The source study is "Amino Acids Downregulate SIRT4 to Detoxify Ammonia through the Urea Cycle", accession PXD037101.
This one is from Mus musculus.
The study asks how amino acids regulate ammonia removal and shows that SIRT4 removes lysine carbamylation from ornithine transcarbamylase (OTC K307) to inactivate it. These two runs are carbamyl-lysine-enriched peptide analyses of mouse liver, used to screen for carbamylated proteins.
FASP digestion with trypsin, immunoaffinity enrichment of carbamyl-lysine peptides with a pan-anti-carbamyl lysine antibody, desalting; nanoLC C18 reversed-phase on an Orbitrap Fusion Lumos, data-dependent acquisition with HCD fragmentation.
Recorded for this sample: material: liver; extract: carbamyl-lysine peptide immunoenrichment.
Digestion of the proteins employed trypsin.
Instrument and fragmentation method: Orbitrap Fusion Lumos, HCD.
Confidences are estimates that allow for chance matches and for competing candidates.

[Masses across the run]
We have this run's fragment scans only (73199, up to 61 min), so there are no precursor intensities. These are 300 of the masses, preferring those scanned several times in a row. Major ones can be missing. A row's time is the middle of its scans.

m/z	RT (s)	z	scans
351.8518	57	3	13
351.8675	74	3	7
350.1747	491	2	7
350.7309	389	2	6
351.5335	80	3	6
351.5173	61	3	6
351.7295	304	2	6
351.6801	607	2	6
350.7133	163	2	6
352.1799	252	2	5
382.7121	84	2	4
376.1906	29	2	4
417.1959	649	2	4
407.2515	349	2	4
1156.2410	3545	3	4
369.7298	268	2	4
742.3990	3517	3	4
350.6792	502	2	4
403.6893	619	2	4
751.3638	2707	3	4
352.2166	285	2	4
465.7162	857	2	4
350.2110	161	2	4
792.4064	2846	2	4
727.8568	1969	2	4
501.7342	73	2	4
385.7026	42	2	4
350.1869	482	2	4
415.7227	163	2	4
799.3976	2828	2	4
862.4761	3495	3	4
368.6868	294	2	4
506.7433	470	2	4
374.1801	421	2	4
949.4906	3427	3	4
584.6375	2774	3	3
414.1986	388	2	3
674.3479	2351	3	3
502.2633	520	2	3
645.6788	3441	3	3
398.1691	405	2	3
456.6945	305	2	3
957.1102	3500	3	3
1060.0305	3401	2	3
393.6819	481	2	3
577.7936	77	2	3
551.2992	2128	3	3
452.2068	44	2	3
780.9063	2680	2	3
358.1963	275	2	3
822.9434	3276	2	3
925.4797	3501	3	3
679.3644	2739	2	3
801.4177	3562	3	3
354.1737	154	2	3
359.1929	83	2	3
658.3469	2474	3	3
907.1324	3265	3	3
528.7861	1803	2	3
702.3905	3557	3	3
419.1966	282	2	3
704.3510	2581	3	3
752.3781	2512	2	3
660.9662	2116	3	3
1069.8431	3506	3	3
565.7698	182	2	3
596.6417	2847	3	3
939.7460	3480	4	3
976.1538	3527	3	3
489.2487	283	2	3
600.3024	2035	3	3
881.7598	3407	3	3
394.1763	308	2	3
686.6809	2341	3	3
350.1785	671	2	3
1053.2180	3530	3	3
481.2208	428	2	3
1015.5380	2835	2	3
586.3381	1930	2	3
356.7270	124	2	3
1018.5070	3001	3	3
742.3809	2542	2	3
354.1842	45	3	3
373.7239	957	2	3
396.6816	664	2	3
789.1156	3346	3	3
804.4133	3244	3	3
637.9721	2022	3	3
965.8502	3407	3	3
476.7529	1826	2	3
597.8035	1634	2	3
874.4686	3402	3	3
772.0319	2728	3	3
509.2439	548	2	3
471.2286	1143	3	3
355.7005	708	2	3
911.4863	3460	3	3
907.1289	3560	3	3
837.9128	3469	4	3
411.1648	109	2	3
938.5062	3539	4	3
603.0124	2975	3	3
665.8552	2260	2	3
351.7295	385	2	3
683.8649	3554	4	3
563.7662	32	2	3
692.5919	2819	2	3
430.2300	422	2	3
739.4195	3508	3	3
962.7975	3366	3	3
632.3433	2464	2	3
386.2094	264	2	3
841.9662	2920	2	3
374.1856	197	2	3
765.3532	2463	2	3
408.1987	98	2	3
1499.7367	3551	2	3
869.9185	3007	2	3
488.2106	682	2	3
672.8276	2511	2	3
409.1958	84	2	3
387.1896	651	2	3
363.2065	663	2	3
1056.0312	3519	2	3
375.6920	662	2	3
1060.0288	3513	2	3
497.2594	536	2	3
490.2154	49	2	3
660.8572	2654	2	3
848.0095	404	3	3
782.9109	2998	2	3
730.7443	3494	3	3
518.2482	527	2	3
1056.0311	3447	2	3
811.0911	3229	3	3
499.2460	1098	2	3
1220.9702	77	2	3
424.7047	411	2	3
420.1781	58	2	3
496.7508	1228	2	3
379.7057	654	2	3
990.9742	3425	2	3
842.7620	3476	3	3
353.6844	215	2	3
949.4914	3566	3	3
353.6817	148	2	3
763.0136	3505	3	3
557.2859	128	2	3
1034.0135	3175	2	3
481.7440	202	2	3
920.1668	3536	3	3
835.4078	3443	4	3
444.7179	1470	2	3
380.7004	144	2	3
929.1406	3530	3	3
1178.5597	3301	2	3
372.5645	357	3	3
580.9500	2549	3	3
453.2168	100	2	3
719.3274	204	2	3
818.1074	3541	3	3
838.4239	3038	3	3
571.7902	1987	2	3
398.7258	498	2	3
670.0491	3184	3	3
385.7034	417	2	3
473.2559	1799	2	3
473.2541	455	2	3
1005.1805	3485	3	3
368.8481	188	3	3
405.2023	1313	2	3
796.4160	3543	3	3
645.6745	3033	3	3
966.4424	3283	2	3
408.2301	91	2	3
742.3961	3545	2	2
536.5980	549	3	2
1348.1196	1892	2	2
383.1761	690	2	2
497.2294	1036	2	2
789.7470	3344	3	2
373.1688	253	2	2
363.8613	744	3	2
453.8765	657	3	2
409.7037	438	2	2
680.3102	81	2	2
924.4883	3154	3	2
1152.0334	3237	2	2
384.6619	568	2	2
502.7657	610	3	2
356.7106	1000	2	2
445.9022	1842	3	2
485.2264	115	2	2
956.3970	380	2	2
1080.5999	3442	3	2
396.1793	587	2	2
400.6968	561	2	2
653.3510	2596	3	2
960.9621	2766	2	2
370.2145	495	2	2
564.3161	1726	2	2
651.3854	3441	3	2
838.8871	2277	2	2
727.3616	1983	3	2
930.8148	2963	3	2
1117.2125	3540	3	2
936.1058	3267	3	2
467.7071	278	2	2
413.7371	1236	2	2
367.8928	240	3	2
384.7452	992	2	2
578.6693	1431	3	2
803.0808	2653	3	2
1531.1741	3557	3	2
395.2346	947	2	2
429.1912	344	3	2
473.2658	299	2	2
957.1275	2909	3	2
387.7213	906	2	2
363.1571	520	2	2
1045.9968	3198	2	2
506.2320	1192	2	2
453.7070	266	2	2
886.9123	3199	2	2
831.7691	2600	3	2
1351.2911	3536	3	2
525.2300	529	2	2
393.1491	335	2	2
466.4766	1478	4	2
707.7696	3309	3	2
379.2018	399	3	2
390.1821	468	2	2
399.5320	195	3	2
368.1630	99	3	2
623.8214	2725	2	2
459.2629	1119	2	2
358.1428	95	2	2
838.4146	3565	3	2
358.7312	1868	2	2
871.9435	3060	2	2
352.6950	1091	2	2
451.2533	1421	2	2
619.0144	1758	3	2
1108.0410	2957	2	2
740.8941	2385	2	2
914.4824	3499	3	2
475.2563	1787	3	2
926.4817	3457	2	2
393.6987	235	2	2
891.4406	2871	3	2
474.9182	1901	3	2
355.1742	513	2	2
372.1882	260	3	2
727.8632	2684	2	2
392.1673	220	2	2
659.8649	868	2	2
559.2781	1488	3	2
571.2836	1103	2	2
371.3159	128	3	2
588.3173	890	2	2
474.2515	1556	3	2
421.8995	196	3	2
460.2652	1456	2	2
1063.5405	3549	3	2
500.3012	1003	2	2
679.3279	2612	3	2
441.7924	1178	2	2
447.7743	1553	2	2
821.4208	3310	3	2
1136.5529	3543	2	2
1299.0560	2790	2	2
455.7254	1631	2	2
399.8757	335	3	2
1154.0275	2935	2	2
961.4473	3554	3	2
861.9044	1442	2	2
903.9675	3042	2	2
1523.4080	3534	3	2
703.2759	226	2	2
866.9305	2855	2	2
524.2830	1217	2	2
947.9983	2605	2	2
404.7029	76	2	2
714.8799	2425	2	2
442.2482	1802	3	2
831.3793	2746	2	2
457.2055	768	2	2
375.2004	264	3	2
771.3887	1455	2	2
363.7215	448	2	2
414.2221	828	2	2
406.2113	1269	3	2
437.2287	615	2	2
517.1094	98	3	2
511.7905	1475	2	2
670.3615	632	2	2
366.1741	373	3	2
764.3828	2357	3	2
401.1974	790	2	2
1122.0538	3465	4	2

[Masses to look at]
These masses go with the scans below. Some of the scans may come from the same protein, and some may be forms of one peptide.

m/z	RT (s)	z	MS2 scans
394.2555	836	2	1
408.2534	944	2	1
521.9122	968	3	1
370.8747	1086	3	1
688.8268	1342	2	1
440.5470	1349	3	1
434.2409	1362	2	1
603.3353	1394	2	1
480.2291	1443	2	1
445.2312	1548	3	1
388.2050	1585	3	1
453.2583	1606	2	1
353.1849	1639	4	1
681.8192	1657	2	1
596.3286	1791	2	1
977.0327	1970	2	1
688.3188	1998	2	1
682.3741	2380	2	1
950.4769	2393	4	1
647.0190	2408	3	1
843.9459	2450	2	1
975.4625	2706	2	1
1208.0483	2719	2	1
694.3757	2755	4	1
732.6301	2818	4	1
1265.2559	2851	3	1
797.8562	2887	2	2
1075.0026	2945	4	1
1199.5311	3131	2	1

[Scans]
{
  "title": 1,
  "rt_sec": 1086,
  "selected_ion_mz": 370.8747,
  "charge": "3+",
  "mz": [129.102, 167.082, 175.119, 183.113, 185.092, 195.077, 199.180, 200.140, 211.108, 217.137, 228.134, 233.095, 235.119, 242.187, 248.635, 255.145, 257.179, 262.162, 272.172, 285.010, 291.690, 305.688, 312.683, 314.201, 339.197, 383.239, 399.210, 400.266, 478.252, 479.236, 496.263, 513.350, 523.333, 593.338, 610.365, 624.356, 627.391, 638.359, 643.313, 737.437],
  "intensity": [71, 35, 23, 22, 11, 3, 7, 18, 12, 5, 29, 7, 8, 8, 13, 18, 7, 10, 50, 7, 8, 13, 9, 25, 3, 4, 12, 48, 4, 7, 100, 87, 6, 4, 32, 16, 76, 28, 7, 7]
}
Peptide call: EMLLKPHSR
P(correct): 0.99
From: Glycerate kinase (Glyctk, Q8QZY2)
Fragment annotation: 175.119 -> y1; 399.210 -> y3; 496.263 -> y4; 248.635 -> y4^2+; 624.356 -> y5; 312.683 -> y5^2+; 737.437 -> y6; 478.252 -> y4-H2O; 479.236 -> y4-NH3; 233.095 -> a2

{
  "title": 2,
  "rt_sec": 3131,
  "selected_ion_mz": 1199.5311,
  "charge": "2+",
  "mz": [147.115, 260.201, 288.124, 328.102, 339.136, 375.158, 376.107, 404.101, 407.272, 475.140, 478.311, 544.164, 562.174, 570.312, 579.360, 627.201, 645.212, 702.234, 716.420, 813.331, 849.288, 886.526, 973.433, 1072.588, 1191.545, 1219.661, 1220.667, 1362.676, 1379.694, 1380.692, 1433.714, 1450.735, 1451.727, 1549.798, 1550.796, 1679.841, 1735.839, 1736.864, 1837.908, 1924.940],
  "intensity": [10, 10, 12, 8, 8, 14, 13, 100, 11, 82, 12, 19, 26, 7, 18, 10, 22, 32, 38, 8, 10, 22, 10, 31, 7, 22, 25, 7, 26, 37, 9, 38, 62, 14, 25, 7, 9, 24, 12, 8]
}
Peptide call: C(pyrocam)EMASTGEVAC(cam)FGEGIHTAFLK
P(correct): 0.70
From: Carbamoyl-phosphate synthase [ammonia], mitochondrial (Cps1, Q8C196), if the peptide is right
Fragment annotation: 147.115 -> y1; 260.201 -> y2; 407.272 -> y3; 478.311 -> y4; 579.360 -> y5; 716.420 -> y6; 886.526 -> y8; 1072.588 -> y10; 1219.661 -> y11; 1379.694 -> y12; 1450.735 -> y13; 1549.798 -> y14; 404.101 -> b3; 475.140 -> b4; 562.174 -> b5; 849.288 -> b8; 1362.676 -> y12-NH3; 1433.714 -> y13-NH3; 544.164 -> b5-H2O; 645.212 -> b6-H2O; 702.234 -> b7-H2O; 376.107 -> a3; 288.124 -> internal TGE; 375.158 -> internal STGE; 1220.667 -> y11 M+1; 1380.692 -> y12 M+1; 1451.727 -> y13 M+1; 1550.796 -> y14 M+1

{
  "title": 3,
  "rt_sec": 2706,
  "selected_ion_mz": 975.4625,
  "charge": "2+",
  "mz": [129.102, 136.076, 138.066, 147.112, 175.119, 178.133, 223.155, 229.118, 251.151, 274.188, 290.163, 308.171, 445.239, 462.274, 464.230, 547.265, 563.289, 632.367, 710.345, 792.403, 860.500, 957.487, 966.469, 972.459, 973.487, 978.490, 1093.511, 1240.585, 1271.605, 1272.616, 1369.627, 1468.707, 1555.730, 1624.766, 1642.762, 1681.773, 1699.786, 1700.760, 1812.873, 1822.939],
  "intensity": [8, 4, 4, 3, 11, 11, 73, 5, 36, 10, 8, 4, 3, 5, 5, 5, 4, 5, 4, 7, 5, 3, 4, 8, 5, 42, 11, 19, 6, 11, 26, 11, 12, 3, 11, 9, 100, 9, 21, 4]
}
Peptide call: HIGSSVEFDWC(cam)AVSSIR
P(correct): 0.99
From: Carbamoyl-phosphate synthase [ammonia], mitochondrial (Cps1, Q8C196)
Fragment annotation: 175.119 -> y1; 462.274 -> y4; 632.367 -> y6; 792.403 -> y7; 978.490 -> y8; 1093.511 -> y9; 547.265 -> y9^2+; 1240.585 -> y10; 1369.627 -> y11; 1468.707 -> y12; 1555.730 -> y13; 1642.762 -> y14; 1699.786 -> y15; 1812.873 -> y16; 251.151 -> b2; 308.171 -> b3; 710.345 -> b7; 972.459 -> b9; 445.239 -> y4-NH3; 1624.766 -> y14-H2O; 1681.773 -> y15-H2O; 290.163 -> b3-H2O; 464.230 -> b5-H2O; 563.289 -> b6-H2O; 223.155 -> a2; 966.469 -> parent-H2O^2+; 229.118 -> internal VE

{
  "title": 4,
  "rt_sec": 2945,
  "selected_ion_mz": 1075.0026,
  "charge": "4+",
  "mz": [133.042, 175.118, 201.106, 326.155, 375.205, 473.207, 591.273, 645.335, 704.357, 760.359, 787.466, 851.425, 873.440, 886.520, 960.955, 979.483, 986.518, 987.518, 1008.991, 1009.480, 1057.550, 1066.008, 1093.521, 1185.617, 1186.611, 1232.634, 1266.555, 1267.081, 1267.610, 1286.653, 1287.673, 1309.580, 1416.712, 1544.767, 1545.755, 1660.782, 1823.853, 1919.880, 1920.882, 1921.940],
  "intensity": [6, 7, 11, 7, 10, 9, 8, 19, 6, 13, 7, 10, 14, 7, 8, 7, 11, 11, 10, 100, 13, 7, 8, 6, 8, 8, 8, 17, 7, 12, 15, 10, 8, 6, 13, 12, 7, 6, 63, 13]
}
Peptide call: no confident match

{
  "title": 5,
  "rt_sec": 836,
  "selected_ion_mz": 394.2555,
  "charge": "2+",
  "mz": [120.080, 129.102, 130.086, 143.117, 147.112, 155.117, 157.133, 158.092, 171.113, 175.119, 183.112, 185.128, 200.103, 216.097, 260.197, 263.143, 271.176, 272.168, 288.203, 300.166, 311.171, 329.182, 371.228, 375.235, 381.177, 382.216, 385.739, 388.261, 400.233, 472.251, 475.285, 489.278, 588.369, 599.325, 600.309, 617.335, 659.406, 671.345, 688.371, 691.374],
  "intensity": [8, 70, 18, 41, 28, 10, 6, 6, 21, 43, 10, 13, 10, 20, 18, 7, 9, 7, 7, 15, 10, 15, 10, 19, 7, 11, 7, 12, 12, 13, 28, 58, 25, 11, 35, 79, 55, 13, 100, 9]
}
Peptide call: KALSQLK
P(correct): 0.99
From: Glycerate kinase (Glyctk, Q8QZY2)
Fragment annotation: 147.112 -> y1; 260.197 -> y2; 475.285 -> y4; 588.369 -> y5; 659.406 -> y6; 129.102 -> y1-H2O; 130.086 -> y1-NH3; 371.228 -> y3-NH3; 183.112 -> b2-NH3; 385.739 -> parent-NH3^2+; 311.171 -> internal LSQ-H2O; 329.182 -> internal LSQ

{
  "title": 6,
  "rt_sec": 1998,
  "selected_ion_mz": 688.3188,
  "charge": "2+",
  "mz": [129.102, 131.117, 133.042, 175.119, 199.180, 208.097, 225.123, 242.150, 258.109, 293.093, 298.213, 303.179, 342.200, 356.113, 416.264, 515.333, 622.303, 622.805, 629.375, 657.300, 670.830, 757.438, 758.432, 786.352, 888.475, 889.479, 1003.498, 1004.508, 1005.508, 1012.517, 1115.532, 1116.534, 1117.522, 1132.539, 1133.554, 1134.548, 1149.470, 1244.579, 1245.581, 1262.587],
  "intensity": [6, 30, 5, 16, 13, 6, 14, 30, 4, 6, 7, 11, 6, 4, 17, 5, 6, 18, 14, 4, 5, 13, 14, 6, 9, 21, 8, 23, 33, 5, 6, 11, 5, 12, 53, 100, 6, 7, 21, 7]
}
Peptide call: ILDIYHQEAC(cam)N
P(correct): 0.85
From: Carbamoyl-phosphate synthase [ammonia], mitochondrial (Cps1, Q8C196)
Fragment annotation: 293.093 -> y2; 1149.470 -> y9; 1012.517 -> b8; 622.303 -> b10^2+; 199.180 -> a2; 133.042 -> C(cam) immonium

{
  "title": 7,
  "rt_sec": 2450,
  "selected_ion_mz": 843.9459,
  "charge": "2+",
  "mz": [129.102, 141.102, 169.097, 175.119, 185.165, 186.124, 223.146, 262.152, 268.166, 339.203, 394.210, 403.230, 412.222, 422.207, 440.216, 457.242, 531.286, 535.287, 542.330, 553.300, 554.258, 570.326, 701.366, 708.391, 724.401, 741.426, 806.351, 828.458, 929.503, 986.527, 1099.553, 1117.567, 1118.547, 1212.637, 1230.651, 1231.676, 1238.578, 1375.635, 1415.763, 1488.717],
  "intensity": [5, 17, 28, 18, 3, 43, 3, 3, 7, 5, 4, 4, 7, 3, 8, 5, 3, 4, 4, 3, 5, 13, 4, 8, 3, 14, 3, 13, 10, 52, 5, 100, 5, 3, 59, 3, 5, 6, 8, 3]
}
Peptide call: NGVK(cm)IMGTSPLQIDR
P(correct): 0.70
From: Carbamoyl-phosphate synthase [ammonia], mitochondrial (Cps1, Q8C196), if the peptide is right
Fragment annotation: 175.119 -> y1; 403.230 -> y3; 531.286 -> y4; 741.426 -> y6; 828.458 -> y7; 929.503 -> y8; 986.527 -> y9; 1117.567 -> y10; 1230.651 -> y11; 457.242 -> b4; 570.326 -> b5; 701.366 -> b6; 724.401 -> y6-NH3; 1099.553 -> y10-H2O; 1212.637 -> y11-H2O; 440.216 -> b4-NH3; 553.300 -> b5-NH3; 542.330 -> a5; 339.203 -> internal PLQ

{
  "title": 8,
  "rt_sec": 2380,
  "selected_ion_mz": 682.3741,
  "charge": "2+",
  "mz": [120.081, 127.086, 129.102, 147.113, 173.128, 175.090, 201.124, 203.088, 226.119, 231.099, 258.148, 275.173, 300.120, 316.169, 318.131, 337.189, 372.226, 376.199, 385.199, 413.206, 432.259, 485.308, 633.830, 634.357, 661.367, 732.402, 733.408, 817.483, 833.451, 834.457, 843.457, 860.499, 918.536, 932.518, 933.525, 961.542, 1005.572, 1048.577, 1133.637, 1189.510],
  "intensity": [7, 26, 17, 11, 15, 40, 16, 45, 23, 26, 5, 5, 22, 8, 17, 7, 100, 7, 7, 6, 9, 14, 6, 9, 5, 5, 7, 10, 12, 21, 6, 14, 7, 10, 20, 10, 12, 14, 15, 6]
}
Peptide call: AMLSTGFK(carb)IPQK
P(correct): 0.90
From: Carbamoyl-phosphate synthase [ammonia], mitochondrial (Cps1, Q8C196)
Fragment annotation: 147.113 -> y1; 275.173 -> y2; 372.226 -> y3; 485.308 -> y4; 860.499 -> y7; 961.542 -> y8; 1048.577 -> y9; 316.169 -> b3; 129.102 -> y1-H2O; 258.148 -> y2-NH3; 175.090 -> a2; 173.128 -> internal LS-CO; 201.124 -> internal LS; 226.119 -> internal PQ; 376.199 -> internal GFK(carb); 432.259 -> internal FK(carb)I; 120.081 -> F immonium

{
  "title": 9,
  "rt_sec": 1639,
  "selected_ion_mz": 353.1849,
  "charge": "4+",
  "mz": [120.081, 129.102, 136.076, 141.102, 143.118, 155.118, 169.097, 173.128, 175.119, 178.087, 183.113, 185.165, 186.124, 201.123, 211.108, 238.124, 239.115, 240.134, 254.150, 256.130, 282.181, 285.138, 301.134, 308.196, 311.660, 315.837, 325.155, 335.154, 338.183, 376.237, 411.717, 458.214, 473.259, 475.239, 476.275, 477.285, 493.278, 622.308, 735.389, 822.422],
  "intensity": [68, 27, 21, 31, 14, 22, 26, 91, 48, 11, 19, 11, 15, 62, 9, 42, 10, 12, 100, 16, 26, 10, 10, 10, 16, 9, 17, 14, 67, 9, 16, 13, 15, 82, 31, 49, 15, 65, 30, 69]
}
Peptide call: TVDSK(cam)SLFHYR
P(correct): 0.60
Lower-ranked matches: (cam)-TVDSKSLFHYR - 0.15
From: Carbamoyl-phosphate synthase [ammonia], mitochondrial (Cps1, Q8C196), if the peptide is right
Fragment annotation under the best match: 175.119 -> y1; 338.183 -> y2; 475.239 -> y3; 238.124 -> y3^2+; 622.308 -> y4; 311.660 -> y4^2+; 735.389 -> y5; 822.422 -> y6; 411.717 -> y6^2+; 201.123 -> b2; 458.214 -> y3-NH3; 183.113 -> b2-H2O; 173.128 -> a2; 120.081 -> F immonium; 136.076 -> Y immonium

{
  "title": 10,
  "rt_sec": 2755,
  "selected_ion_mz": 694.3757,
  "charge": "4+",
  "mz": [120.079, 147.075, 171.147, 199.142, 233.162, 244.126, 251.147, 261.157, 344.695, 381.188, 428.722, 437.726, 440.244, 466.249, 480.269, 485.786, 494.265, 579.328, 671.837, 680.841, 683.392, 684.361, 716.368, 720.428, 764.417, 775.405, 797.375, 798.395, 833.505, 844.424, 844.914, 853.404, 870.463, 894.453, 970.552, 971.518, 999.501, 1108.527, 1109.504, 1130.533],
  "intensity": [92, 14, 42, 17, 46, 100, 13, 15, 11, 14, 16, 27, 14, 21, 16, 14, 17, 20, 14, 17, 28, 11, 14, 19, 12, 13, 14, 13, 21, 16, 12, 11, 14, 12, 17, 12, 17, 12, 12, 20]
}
Peptide call: GGTHLLHTGLTGTNVMDVHLLILHPQ
P(correct): 0.90
From: Glycerate kinase (Glyctk, Q8QZY2)
Fragment annotation: 147.075 -> y1; 244.126 -> y2; 381.188 -> y3; 494.265 -> y4; 720.428 -> y6; 833.505 -> y7; 970.552 -> y8; 485.786 -> y8^2+; 894.453 -> y16^2+; 579.328 -> b6; 716.368 -> b7; 437.726 -> b9^2+; 680.841 -> b14^2+; 853.404 -> b17^2+; 428.722 -> b9-H2O^2+; 671.837 -> b14-H2O^2+; 844.914 -> b17-NH3^2+; 251.147 -> internal HL

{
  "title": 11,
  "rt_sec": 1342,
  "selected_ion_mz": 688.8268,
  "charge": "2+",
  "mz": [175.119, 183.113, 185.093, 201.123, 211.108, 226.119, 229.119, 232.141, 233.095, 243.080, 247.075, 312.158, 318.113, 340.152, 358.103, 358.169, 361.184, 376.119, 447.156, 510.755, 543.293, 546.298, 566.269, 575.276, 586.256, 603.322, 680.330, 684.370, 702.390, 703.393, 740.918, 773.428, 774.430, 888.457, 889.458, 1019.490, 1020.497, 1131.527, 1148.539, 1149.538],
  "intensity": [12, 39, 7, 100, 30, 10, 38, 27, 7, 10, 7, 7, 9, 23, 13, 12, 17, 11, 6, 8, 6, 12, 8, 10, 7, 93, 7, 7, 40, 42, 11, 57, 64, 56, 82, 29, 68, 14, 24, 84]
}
Peptide call: EVEMDAVGK(cam)EGR
P(correct): 0.75
From: Carbamoyl-phosphate synthase [ammonia], mitochondrial (Cps1, Q8C196), if the peptide is right
Fragment annotation: 175.119 -> y1; 232.141 -> y2; 361.184 -> y3; 546.298 -> y4; 603.322 -> y5; 702.390 -> y6; 773.428 -> y7; 888.457 -> y8; 1019.490 -> y9; 1148.539 -> y10; 229.119 -> b2; 211.108 -> b2-H2O; 340.152 -> b3-H2O; 201.123 -> a2; 247.075 -> internal MD; 318.113 -> internal MDA; 376.119 -> internal EMD; 447.156 -> internal EMDA

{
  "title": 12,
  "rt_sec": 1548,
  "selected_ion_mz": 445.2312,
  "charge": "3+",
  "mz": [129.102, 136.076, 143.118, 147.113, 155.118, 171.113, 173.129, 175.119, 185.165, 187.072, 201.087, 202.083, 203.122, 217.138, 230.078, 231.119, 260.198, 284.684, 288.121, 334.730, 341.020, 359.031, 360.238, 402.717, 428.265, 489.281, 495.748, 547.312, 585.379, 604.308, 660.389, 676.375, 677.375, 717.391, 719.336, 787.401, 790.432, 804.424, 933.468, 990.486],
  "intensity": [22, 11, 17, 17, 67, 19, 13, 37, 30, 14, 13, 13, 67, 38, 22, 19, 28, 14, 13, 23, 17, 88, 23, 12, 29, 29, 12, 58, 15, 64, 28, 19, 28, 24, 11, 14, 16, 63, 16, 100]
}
Peptide call: VMIGESIDEK(cam)R
P(correct): 0.90
From: Carbamoyl-phosphate synthase [ammonia], mitochondrial (Cps1, Q8C196)
Fragment annotation: 175.119 -> y1; 360.238 -> y2; 489.281 -> y3; 604.308 -> y4; 717.391 -> y5; 804.424 -> y6; 402.717 -> y6^2+; 933.468 -> y7; 990.486 -> y8; 495.748 -> y8^2+; 231.119 -> b2; 787.401 -> y6-NH3; 203.122 -> a2; 143.118 -> internal IG-CO; 171.113 -> internal IG; 187.072 -> internal GE

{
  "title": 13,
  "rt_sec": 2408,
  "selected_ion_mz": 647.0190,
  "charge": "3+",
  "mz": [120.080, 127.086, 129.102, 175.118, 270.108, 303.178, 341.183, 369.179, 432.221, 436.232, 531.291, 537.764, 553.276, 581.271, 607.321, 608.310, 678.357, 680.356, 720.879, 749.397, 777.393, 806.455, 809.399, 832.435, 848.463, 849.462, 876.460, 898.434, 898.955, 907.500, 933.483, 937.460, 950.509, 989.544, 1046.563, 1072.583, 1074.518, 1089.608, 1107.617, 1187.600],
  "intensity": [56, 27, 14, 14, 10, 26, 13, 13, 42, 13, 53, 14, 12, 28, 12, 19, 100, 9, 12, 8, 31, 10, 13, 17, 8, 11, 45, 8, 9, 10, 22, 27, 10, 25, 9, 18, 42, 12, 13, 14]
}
Peptide call: VSQEHPVVLTK(carb)FVEGAR
P(correct): 0.90
From: Carbamoyl-phosphate synthase [ammonia], mitochondrial (Cps1, Q8C196)
Fragment annotation: 175.118 -> y1; 303.178 -> y3; 432.221 -> y4; 531.291 -> y5; 678.357 -> y6; 849.462 -> y7; 950.509 -> y8; 581.271 -> b5; 777.393 -> b7; 876.460 -> b8; 989.544 -> b9; 832.435 -> y7-NH3; 933.483 -> y8-NH3; 1046.563 -> y9-NH3; 1072.583 -> b10-H2O; 553.276 -> a5; 749.397 -> a7; 848.463 -> a8; 120.080 -> F immonium

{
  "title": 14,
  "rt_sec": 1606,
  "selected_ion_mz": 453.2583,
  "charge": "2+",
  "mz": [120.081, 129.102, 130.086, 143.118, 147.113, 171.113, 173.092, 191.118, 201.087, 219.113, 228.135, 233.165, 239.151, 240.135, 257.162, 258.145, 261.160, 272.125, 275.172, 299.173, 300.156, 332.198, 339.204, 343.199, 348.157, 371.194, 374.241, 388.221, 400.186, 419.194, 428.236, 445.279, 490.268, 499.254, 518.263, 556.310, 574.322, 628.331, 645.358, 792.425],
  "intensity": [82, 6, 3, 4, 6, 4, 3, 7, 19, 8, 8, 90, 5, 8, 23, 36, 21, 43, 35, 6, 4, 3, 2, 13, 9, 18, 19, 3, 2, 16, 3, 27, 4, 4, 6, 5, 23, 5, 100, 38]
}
Peptide call: LFAEAVQK
P(correct): 0.99
From: Carbamoyl-phosphate synthase [ammonia], mitochondrial (Cps1, Q8C196)
Fragment annotation: 147.113 -> y1; 275.172 -> y2; 374.241 -> y3; 445.279 -> y4; 574.322 -> y5; 645.358 -> y6; 792.425 -> y7; 261.160 -> b2; 332.198 -> b3; 129.102 -> y1-H2O; 130.086 -> y1-NH3; 257.162 -> y2-H2O; 258.145 -> y2-NH3; 556.310 -> y5-H2O; 628.331 -> y6-NH3; 233.165 -> a2; 143.118 -> internal AV-CO; 171.113 -> internal AV; 173.092 -> internal AE-CO; 191.118 -> internal FA-CO; 201.087 -> internal AE; 219.113 -> internal FA; 228.135 -> internal VQ; 272.125 -> internal AEA; 299.173 -> internal AVQ; 300.156 -> internal EAV; 348.157 -> internal FAE; 371.194 -> internal AEAV; 419.194 -> internal FAEA; 120.081 -> F immonium

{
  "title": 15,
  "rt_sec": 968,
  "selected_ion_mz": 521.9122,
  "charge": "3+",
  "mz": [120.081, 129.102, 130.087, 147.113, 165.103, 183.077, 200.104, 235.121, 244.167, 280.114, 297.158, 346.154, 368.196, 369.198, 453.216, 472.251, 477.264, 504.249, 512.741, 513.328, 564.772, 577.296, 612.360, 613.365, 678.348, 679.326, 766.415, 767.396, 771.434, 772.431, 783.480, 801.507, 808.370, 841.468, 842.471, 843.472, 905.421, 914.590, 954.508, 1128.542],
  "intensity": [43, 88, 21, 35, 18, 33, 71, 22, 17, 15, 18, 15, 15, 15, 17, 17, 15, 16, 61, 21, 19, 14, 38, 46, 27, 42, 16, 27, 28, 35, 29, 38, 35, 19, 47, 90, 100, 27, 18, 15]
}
Peptide call: KC(cam)FPESHTTEATR
P(correct): 0.90
From: Bleomycin hydrolase (Blmh, Q8R016)
Fragment annotation: 577.296 -> y5; 678.348 -> y6; 1128.542 -> y10; 564.772 -> y10^2+; 165.103 -> y3-H2O^2+; 120.081 -> F immonium

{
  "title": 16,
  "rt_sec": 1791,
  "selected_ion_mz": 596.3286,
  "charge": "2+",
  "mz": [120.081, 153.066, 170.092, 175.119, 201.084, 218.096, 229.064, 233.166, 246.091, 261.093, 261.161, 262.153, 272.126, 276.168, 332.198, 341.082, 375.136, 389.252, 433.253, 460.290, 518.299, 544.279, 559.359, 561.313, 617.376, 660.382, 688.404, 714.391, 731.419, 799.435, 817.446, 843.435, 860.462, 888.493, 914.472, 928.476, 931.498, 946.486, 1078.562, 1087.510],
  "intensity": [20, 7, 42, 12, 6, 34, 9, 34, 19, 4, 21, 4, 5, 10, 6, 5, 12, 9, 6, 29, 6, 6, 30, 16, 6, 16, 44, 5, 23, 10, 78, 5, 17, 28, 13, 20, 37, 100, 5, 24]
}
Compared with scan 14, this peptide measures about 286.14 Da heavier. Shared peaks include that scan's b2 and b3. Shifted by that mass: that scan's y1 to 433.253 (y3 here), y2 to 561.313 (y4 here), y3 to 660.382 (y5 here), y4 to 731.419 (y6 here), y5 to 860.462 (y7 here).
Peptide call: LFAEAVQK(carb)SR
P(correct): 0.90
From: Carbamoyl-phosphate synthase [ammonia], mitochondrial (Cps1, Q8C196)
Fragment annotation: 175.119 -> y1; 262.153 -> y2; 433.253 -> y3; 561.313 -> y4; 660.382 -> y5; 731.419 -> y6; 860.462 -> y7; 931.498 -> y8; 1078.562 -> y9; 261.161 -> b2; 332.198 -> b3; 714.391 -> y6-NH3; 843.435 -> y7-NH3; 914.472 -> y8-NH3; 233.166 -> a2; 272.126 -> internal AEA; 120.081 -> F immonium

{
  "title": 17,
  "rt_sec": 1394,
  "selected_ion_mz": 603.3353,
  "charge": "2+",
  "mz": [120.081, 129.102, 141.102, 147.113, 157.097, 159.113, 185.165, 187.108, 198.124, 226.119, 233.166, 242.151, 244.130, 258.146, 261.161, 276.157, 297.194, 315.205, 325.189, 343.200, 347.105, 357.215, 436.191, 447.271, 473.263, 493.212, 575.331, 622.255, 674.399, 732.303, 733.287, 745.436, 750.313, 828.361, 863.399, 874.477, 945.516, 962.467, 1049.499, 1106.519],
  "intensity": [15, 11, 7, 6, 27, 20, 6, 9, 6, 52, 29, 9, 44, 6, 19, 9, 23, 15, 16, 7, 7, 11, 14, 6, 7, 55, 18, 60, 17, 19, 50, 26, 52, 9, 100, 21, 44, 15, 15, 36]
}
Relative to scan 16, this peptide measures about 14.01 Da heavier. The peaks in common include scan 16's b2. Moved by the same mass: scan 16's y3 to 447.271, y4 to 575.331, y5 to 674.399, y6 to 745.436, y7 to 874.477.
Peptide call: LFAEAVQK(cam)SR
P(correct): 0.70
From: Carbamoyl-phosphate synthase [ammonia], mitochondrial (Cps1, Q8C196), if the peptide is right
Fragment annotation: 447.271 -> y3; 575.331 -> y4; 674.399 -> y5; 745.436 -> y6; 874.477 -> y7; 945.516 -> y8; 473.263 -> y8^2+; 261.161 -> b2; 233.166 -> a2; 120.081 -> F immonium

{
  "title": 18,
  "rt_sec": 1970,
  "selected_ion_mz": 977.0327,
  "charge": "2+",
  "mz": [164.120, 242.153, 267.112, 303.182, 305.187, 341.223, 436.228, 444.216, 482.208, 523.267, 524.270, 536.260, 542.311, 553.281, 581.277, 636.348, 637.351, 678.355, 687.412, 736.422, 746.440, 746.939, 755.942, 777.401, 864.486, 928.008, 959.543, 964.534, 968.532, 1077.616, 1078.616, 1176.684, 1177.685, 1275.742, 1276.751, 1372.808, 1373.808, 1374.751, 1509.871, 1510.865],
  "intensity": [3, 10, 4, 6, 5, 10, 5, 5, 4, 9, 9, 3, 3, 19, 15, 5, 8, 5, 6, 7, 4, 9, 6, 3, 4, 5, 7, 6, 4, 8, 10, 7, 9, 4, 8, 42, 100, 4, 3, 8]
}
Compared with scan 13, the neutral mass is about 14.02 Da heavier. The peaks in common include that scan's b5, b7, y3 and y6. Shifted by that mass: that scan's y8 to 964.534.
Peptide call: VSQEHPVVLTK(cam)FVEGAR
P(correct): 0.70
From: Carbamoyl-phosphate synthase [ammonia], mitochondrial (Cps1, Q8C196), if the peptide is right
Fragment annotation: 303.182 -> y3; 678.355 -> y6; 964.534 -> y8; 1077.616 -> y9; 1176.684 -> y10; 1275.742 -> y11; 1372.808 -> y12; 1509.871 -> y13; 444.216 -> b4; 581.277 -> b5; 777.401 -> b7; 746.440 -> y13-H2O^2+; 746.939 -> y13-NH3^2+; 553.281 -> a5; 968.532 -> parent-NH3^2+; 482.208 -> internal SQEH; 1078.616 -> y9 M+1; 1177.685 -> y10 M+1

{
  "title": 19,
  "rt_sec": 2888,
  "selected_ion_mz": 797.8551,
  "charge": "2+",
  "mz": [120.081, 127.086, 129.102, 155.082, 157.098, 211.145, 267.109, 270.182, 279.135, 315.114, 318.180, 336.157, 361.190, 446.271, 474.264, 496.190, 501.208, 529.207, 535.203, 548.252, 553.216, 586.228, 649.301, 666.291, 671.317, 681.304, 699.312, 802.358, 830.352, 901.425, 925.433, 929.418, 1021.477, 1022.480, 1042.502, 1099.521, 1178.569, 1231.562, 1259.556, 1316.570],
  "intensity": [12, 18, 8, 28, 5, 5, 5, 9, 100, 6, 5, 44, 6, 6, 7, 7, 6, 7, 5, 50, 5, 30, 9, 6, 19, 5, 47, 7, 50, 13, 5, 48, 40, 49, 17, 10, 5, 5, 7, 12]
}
Peptide call: FDEHGIMVLGC(cam)GPY
P(correct): 0.99
From: Carbamoyl-phosphate synthase [ammonia], mitochondrial (Cps1, Q8C196)
Fragment annotation: 279.135 -> y2; 336.157 -> y3; 496.190 -> y4; 553.216 -> y5; 666.291 -> y6; 529.207 -> b4; 586.228 -> b5; 699.312 -> b6; 830.352 -> b7; 929.418 -> b8; 1042.502 -> b9; 1099.521 -> b10; 1259.556 -> b11; 1316.570 -> b12; 681.304 -> b6-H2O; 501.208 -> a4; 671.317 -> a6; 802.358 -> a7; 901.425 -> a8; 1231.562 -> a11; 127.086 -> internal GP-CO; 155.082 -> internal GP; 267.109 -> internal EH; 270.182 -> internal VLG; 315.114 -> internal C(cam)GP; 120.081 -> F immonium

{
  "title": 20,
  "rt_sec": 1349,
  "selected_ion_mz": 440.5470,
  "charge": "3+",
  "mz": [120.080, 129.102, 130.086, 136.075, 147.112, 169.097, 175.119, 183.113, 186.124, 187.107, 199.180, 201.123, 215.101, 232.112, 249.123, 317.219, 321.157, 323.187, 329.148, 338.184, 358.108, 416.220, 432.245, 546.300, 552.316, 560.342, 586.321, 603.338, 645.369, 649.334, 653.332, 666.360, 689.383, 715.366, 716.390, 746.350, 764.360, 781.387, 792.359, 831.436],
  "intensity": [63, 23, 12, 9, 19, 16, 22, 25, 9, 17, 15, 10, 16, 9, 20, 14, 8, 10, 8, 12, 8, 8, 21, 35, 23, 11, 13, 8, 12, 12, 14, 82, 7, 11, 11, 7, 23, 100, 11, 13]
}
Peptide call: EVEMDAVGKEGR
P(correct): 0.90
From: Carbamoyl-phosphate synthase [ammonia], mitochondrial (Cps1, Q8C196)
Fragment annotation: 175.119 -> y1; 546.300 -> y5; 645.369 -> y6; 323.187 -> y6^2+; 831.436 -> y8; 416.220 -> y8^2+; 201.123 -> a2

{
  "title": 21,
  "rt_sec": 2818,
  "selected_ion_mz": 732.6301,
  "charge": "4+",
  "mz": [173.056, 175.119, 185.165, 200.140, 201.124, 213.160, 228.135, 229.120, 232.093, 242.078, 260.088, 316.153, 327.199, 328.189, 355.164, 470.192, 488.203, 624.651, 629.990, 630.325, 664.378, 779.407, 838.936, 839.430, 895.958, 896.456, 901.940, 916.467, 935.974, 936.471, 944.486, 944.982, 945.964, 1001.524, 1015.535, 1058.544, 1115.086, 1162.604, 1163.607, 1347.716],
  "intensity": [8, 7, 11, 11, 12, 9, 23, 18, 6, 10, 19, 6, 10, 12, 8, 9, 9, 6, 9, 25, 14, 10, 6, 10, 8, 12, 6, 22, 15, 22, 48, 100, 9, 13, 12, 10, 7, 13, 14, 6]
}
Peptide call: DGSIDLVINLPNNNTK(cam)FVHDNYVIR
P(correct): 0.75
From: Carbamoyl-phosphate synthase [ammonia], mitochondrial (Cps1, Q8C196), if the peptide is right
Fragment annotation: 175.119 -> y1; 664.378 -> y5; 779.407 -> y6; 916.467 -> y7; 1015.535 -> y8; 1162.604 -> y9; 1347.716 -> y10; 838.936 -> y13^2+; 895.958 -> y14^2+; 944.486 -> y15^2+; 629.990 -> y15^3+; 173.056 -> b2; 260.088 -> b3; 488.203 -> b5; 935.974 -> y15-NH3^2+; 242.078 -> b3-H2O; 355.164 -> b4-H2O; 470.192 -> b5-H2O; 232.093 -> a3; 185.165 -> internal LV-CO; 200.140 -> internal IN-CO; 201.124 -> internal SI; 213.160 -> internal LV; 228.135 -> internal IN; 229.120 -> internal ID; 316.153 -> internal SID; 328.189 -> internal DLV; 839.430 -> y13^2+ M+1; 896.456 -> y14^2+ M+1; 936.471 -> y15-NH3^2+ M+1; 944.982 -> y15^2+ M+1; 1163.607 -> y9 M+1

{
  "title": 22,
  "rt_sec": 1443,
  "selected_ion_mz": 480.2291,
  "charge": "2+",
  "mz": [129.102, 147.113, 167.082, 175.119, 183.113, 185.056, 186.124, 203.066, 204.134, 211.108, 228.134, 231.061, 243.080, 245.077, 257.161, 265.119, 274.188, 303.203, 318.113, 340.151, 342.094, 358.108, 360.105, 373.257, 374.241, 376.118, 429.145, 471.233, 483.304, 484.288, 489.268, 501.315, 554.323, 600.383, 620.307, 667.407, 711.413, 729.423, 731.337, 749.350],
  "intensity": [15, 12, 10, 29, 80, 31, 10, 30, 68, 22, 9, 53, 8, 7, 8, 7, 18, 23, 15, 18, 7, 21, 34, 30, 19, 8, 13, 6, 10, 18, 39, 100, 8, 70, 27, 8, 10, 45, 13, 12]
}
Peptide call: E(-h2o)VEMDAVGK
P(correct): 0.75
Lower-ranked matches: EVE(-h2o)MDAVGK - 0.15
From: Carbamoyl-phosphate synthase [ammonia], mitochondrial (Cps1, Q8C196)
Fragment annotation under the best match: 147.113 -> y1; 204.134 -> y2; 303.203 -> y3; 374.241 -> y4; 489.268 -> y5; 620.307 -> y6; 749.350 -> y7; 211.108 -> b2; 340.151 -> b3; 129.102 -> y1-H2O; 186.124 -> y2-H2O; 731.337 -> y7-H2O; 183.113 -> a2; 228.134 -> internal AVG; 318.113 -> internal MDA; 358.108 -> internal EMD-H2O; 376.118 -> internal EMD

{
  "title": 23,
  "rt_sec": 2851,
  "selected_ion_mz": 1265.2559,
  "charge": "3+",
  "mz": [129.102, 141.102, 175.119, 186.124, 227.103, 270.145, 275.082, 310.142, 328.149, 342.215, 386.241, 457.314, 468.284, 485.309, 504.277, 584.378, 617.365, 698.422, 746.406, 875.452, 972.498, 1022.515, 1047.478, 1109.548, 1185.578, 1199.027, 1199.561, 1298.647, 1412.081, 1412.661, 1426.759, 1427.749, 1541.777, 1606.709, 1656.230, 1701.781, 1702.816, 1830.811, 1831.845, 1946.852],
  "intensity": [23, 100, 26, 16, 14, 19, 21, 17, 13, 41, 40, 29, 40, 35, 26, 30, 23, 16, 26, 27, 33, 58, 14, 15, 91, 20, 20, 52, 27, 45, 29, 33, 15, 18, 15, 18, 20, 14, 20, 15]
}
Peptide call: K(cam)TVVVNC(cam)NPETVSTDFDEC(cam)DKLYFEELSLER
P(correct): 0.75
Lower-ranked matches: (cam)-KTVVVNC(cam)NPETVSTDFDEC(cam)DKLYFEELSLER - 0.15
From: Carbamoyl-phosphate synthase [ammonia], mitochondrial (Cps1, Q8C196)
Fragment annotation under the best match: 175.119 -> y1; 504.277 -> y4; 617.365 -> y5; 746.406 -> y6; 875.452 -> y7; 1022.515 -> y8; 1185.578 -> y9; 1298.647 -> y10; 1426.759 -> y11; 1541.777 -> y12; 386.241 -> b3; 485.309 -> b4; 584.378 -> b5; 698.422 -> b6; 972.498 -> b8; 270.145 -> b2-NH3; 468.284 -> b4-NH3; 1831.845 -> b16-NH3; 457.314 -> a4; 227.103 -> internal PE; 275.082 -> internal NC(cam); 310.142 -> internal PET-H2O; 328.149 -> internal PET

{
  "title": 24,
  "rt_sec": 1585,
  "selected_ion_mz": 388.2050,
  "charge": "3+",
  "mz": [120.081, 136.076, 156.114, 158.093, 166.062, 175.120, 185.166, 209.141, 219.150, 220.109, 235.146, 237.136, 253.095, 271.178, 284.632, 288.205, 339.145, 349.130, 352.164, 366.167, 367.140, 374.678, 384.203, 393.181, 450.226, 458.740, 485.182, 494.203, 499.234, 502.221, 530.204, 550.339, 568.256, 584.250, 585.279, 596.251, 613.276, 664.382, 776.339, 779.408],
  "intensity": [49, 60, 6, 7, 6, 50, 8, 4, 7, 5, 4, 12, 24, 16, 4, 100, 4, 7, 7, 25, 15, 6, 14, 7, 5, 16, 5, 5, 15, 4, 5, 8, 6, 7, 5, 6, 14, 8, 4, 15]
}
Peptide call: FVHDNYVIR
P(correct): 0.99
From: Carbamoyl-phosphate synthase [ammonia], mitochondrial (Cps1, Q8C196)
Fragment annotation: 175.120 -> y1; 288.205 -> y2; 550.339 -> y4; 664.382 -> y5; 779.408 -> y6; 458.740 -> y7^2+; 384.203 -> b3; 499.234 -> b4; 613.276 -> b5; 776.339 -> b6; 158.093 -> y1-NH3; 271.178 -> y2-NH3; 450.226 -> y7-NH3^2+; 596.251 -> b5-NH3; 219.150 -> a2; 585.279 -> a5; 209.141 -> internal VH-CO; 237.136 -> internal VH; 253.095 -> internal HD; 352.164 -> internal VHD; 367.140 -> internal HDN; 530.204 -> internal HDNY; 120.081 -> F immonium; 136.076 -> Y immonium

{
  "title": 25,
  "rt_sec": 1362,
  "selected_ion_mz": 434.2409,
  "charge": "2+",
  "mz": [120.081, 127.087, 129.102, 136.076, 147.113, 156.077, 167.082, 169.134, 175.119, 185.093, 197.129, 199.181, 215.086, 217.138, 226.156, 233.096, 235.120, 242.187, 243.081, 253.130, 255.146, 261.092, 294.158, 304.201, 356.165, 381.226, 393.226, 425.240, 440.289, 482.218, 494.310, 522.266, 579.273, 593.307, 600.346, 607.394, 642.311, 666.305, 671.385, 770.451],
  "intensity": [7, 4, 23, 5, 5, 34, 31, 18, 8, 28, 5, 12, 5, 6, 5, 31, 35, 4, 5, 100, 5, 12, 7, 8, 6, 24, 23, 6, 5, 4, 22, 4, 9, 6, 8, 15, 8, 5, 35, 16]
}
Compared with scan 1, this peptide measures about 243.14 Da lighter. Moved by the same mass: that scan's y3 to 156.077 (y1 here), y4 to 253.130 (y2 here), y5 to 381.226 (y3 here), y6 to 494.310 (y4 here).
Peptide call: EMLLKPH
P(correct): 0.99
From: Glycerate kinase (Glyctk, Q8QZY2)
Fragment annotation: 156.077 -> y1; 253.130 -> y2; 381.226 -> y3; 494.310 -> y4; 607.394 -> y5; 304.201 -> y5^2+; 261.092 -> b2; 235.120 -> y2-H2O; 243.081 -> b2-H2O; 356.165 -> b3-H2O; 233.096 -> a2; 425.240 -> parent-H2O^2+; 226.156 -> internal KP; 242.187 -> internal LK

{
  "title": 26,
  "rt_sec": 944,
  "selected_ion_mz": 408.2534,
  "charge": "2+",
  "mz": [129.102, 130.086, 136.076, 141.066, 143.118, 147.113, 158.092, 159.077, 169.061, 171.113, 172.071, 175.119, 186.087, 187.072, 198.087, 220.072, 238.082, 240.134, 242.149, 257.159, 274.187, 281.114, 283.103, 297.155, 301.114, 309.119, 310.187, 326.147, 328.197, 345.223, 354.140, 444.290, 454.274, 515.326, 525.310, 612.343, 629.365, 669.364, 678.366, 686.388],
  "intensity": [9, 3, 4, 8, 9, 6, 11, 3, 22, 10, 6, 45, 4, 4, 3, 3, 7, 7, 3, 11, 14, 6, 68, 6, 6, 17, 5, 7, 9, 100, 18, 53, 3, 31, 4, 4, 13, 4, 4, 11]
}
Peptide call: not identified

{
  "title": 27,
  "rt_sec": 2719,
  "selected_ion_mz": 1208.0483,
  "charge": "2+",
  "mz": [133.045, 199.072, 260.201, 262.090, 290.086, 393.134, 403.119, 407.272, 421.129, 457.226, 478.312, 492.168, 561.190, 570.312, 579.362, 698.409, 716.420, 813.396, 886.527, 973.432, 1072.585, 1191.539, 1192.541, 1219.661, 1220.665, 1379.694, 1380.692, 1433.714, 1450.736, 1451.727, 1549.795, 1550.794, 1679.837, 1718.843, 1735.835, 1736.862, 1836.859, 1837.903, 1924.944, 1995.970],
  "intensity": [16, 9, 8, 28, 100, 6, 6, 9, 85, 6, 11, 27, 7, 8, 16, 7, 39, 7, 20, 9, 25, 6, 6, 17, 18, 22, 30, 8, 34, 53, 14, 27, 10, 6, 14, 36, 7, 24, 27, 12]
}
Peptide call: C(cam)EMASTGEVAC(cam)FGEGIHTAFLK
P(correct): 0.99
From: Carbamoyl-phosphate synthase [ammonia], mitochondrial (Cps1, Q8C196)
Fragment annotation: 260.201 -> y2; 407.272 -> y3; 478.312 -> y4; 579.362 -> y5; 716.420 -> y6; 886.527 -> y8; 1072.585 -> y10; 1219.661 -> y11; 1379.694 -> y12; 1450.736 -> y13; 1549.795 -> y14; 290.086 -> b2; 421.129 -> b3; 492.168 -> b4; 698.409 -> y6-H2O; 1433.714 -> y13-NH3; 1718.843 -> y16-NH3; 403.119 -> b3-H2O; 561.190 -> b5-H2O; 133.045 -> a1; 262.090 -> a2; 393.134 -> a3; 457.226 -> internal HTAF; 1220.665 -> y11 M+1; 1380.692 -> y12 M+1; 1451.727 -> y13 M+1

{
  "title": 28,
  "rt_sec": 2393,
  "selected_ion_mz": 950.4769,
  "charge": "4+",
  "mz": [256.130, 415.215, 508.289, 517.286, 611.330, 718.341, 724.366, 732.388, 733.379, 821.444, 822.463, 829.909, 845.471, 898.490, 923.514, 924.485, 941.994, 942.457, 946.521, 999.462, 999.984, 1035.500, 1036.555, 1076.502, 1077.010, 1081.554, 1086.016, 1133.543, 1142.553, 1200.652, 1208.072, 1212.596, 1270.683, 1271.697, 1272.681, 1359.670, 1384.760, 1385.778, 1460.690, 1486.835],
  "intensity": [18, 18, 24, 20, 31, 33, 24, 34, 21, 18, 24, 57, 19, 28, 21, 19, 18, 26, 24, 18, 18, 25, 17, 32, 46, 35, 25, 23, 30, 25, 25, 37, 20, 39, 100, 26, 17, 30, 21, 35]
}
Peptide call: VISHAISEH(cam)VEDAGVHSGDATLMLPTQTISQGAIEK
P(correct): 0.15
Lower-ranked matches: VISHAISEHVEDAGVH(cam)SGDATLMLPTQTISQGAIEK - 0.15
From: Carbamoyl-phosphate synthase [ammonia], mitochondrial (Cps1, Q8C196), if the peptide is right
Fragment annotation under the best match: 732.388 -> y7; 845.471 -> y8; 946.521 -> y9; 1272.681 -> y12; 1385.778 -> y13; 733.379 -> y21^3+; 508.289 -> b5; 999.462 -> b19^2+; 1076.502 -> b21-H2O^2+; 1077.010 -> b21-H2O^2+ M+1

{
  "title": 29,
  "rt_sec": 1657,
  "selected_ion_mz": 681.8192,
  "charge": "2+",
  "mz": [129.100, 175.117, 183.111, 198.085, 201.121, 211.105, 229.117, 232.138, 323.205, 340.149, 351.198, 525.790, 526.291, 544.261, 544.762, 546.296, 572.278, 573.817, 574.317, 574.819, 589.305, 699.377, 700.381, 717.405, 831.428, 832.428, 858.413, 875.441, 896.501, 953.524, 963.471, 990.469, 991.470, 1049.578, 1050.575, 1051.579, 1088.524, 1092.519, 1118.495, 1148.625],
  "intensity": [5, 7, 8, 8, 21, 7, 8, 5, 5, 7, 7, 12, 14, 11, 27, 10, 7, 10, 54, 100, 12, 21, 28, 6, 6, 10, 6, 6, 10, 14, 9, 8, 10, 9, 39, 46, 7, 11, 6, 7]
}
Peptide call: EVEMDAVGK(carb)EGR
P(correct): 0.30
From: Carbamoyl-phosphate synthase [ammonia], mitochondrial (Cps1, Q8C196), if the peptide is right
Fragment annotation: 175.117 -> y1; 232.138 -> y2; 589.305 -> y5; 229.117 -> b2; 572.278 -> y5-NH3; 211.105 -> b2-H2O; 340.149 -> b3-H2O; 201.121 -> a2

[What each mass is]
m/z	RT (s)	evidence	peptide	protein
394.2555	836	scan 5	KALSQLK	Glyctk
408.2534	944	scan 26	not assigned	-
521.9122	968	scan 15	KC(cam)FPESHTTEATR	Blmh
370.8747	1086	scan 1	EMLLKPHSR	Glyctk
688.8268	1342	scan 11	EVEMDAVGK(cam)EGR (uncertain)	Cps1, if the peptide is right
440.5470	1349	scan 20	EVEMDAVGKEGR	Cps1
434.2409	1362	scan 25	EMLLKPH	Glyctk
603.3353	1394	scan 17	LFAEAVQK(cam)SR (uncertain)	Cps1, if the peptide is right
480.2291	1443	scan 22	E(-h2o)VEMDAVGK (site uncertain)	Cps1
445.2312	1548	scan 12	VMIGESIDEK(cam)R	Cps1
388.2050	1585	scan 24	FVHDNYVIR	Cps1
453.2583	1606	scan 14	LFAEAVQK	Cps1
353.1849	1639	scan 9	TVDSK(cam)SLFHYR (uncertain)	Cps1, if the peptide is right
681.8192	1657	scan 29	EVEMDAVGK(carb)EGR (only a guess)	Cps1, if the peptide is right
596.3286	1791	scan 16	LFAEAVQK(carb)SR	Cps1
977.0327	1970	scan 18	VSQEHPVVLTK(cam)FVEGAR (uncertain)	Cps1, if the peptide is right
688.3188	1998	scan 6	ILDIYHQEAC(cam)N	Cps1
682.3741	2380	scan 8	AMLSTGFK(carb)IPQK	Cps1
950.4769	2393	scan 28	VISHAISEH(cam)VEDAGVHSGDATLMLPTQTISQGAIEK (only a guess)	Cps1, if the peptide is right
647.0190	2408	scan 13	VSQEHPVVLTK(carb)FVEGAR	Cps1
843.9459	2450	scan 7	NGVK(cm)IMGTSPLQIDR (uncertain)	Cps1, if the peptide is right
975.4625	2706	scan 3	HIGSSVEFDWC(cam)AVSSIR	Cps1
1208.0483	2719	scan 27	C(cam)EMASTGEVAC(cam)FGEGIHTAFLK	Cps1
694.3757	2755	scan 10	GGTHLLHTGLTGTNVMDVHLLILHPQ	Glyctk
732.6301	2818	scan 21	DGSIDLVINLPNNNTK(cam)FVHDNYVIR (uncertain)	Cps1, if the peptide is right
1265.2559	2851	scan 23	K(cam)TVVVNC(cam)NPETVSTDFDEC(cam)DKLYFEELSLER (site uncertain)	Cps1
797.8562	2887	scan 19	FDEHGIMVLGC(cam)GPY	Cps1
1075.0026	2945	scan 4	not assigned	-
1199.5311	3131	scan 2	C(pyrocam)EMASTGEVAC(cam)FGEGIHTAFLK (uncertain)	Cps1, if the peptide is right

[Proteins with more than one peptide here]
- Scans 1, 5, 10 and 25: 4 peptides of Glycerate kinase (Glyctk, Q8QZY2). These scans cover residues 127-135, 217-223 and 498-523 of its 523 residues.
- Scans 3, 6, 8, 12, 13, 14, 16, 19, 20, 22, 23, 24 and 27: 13 peptides of Carbamoyl-phosphate synthase [ammonia], mitochondrial (Cps1, Q8C196). These scans cover residues 971-1001, 1009-1050, 1158-1186, 1282-1292, 1327-1360, 1445-1453 and 1472-1481 of its 1500 residues. Scans 2, 7, 9, 11, 17, 18, 21, 28 and 29 may belong here too.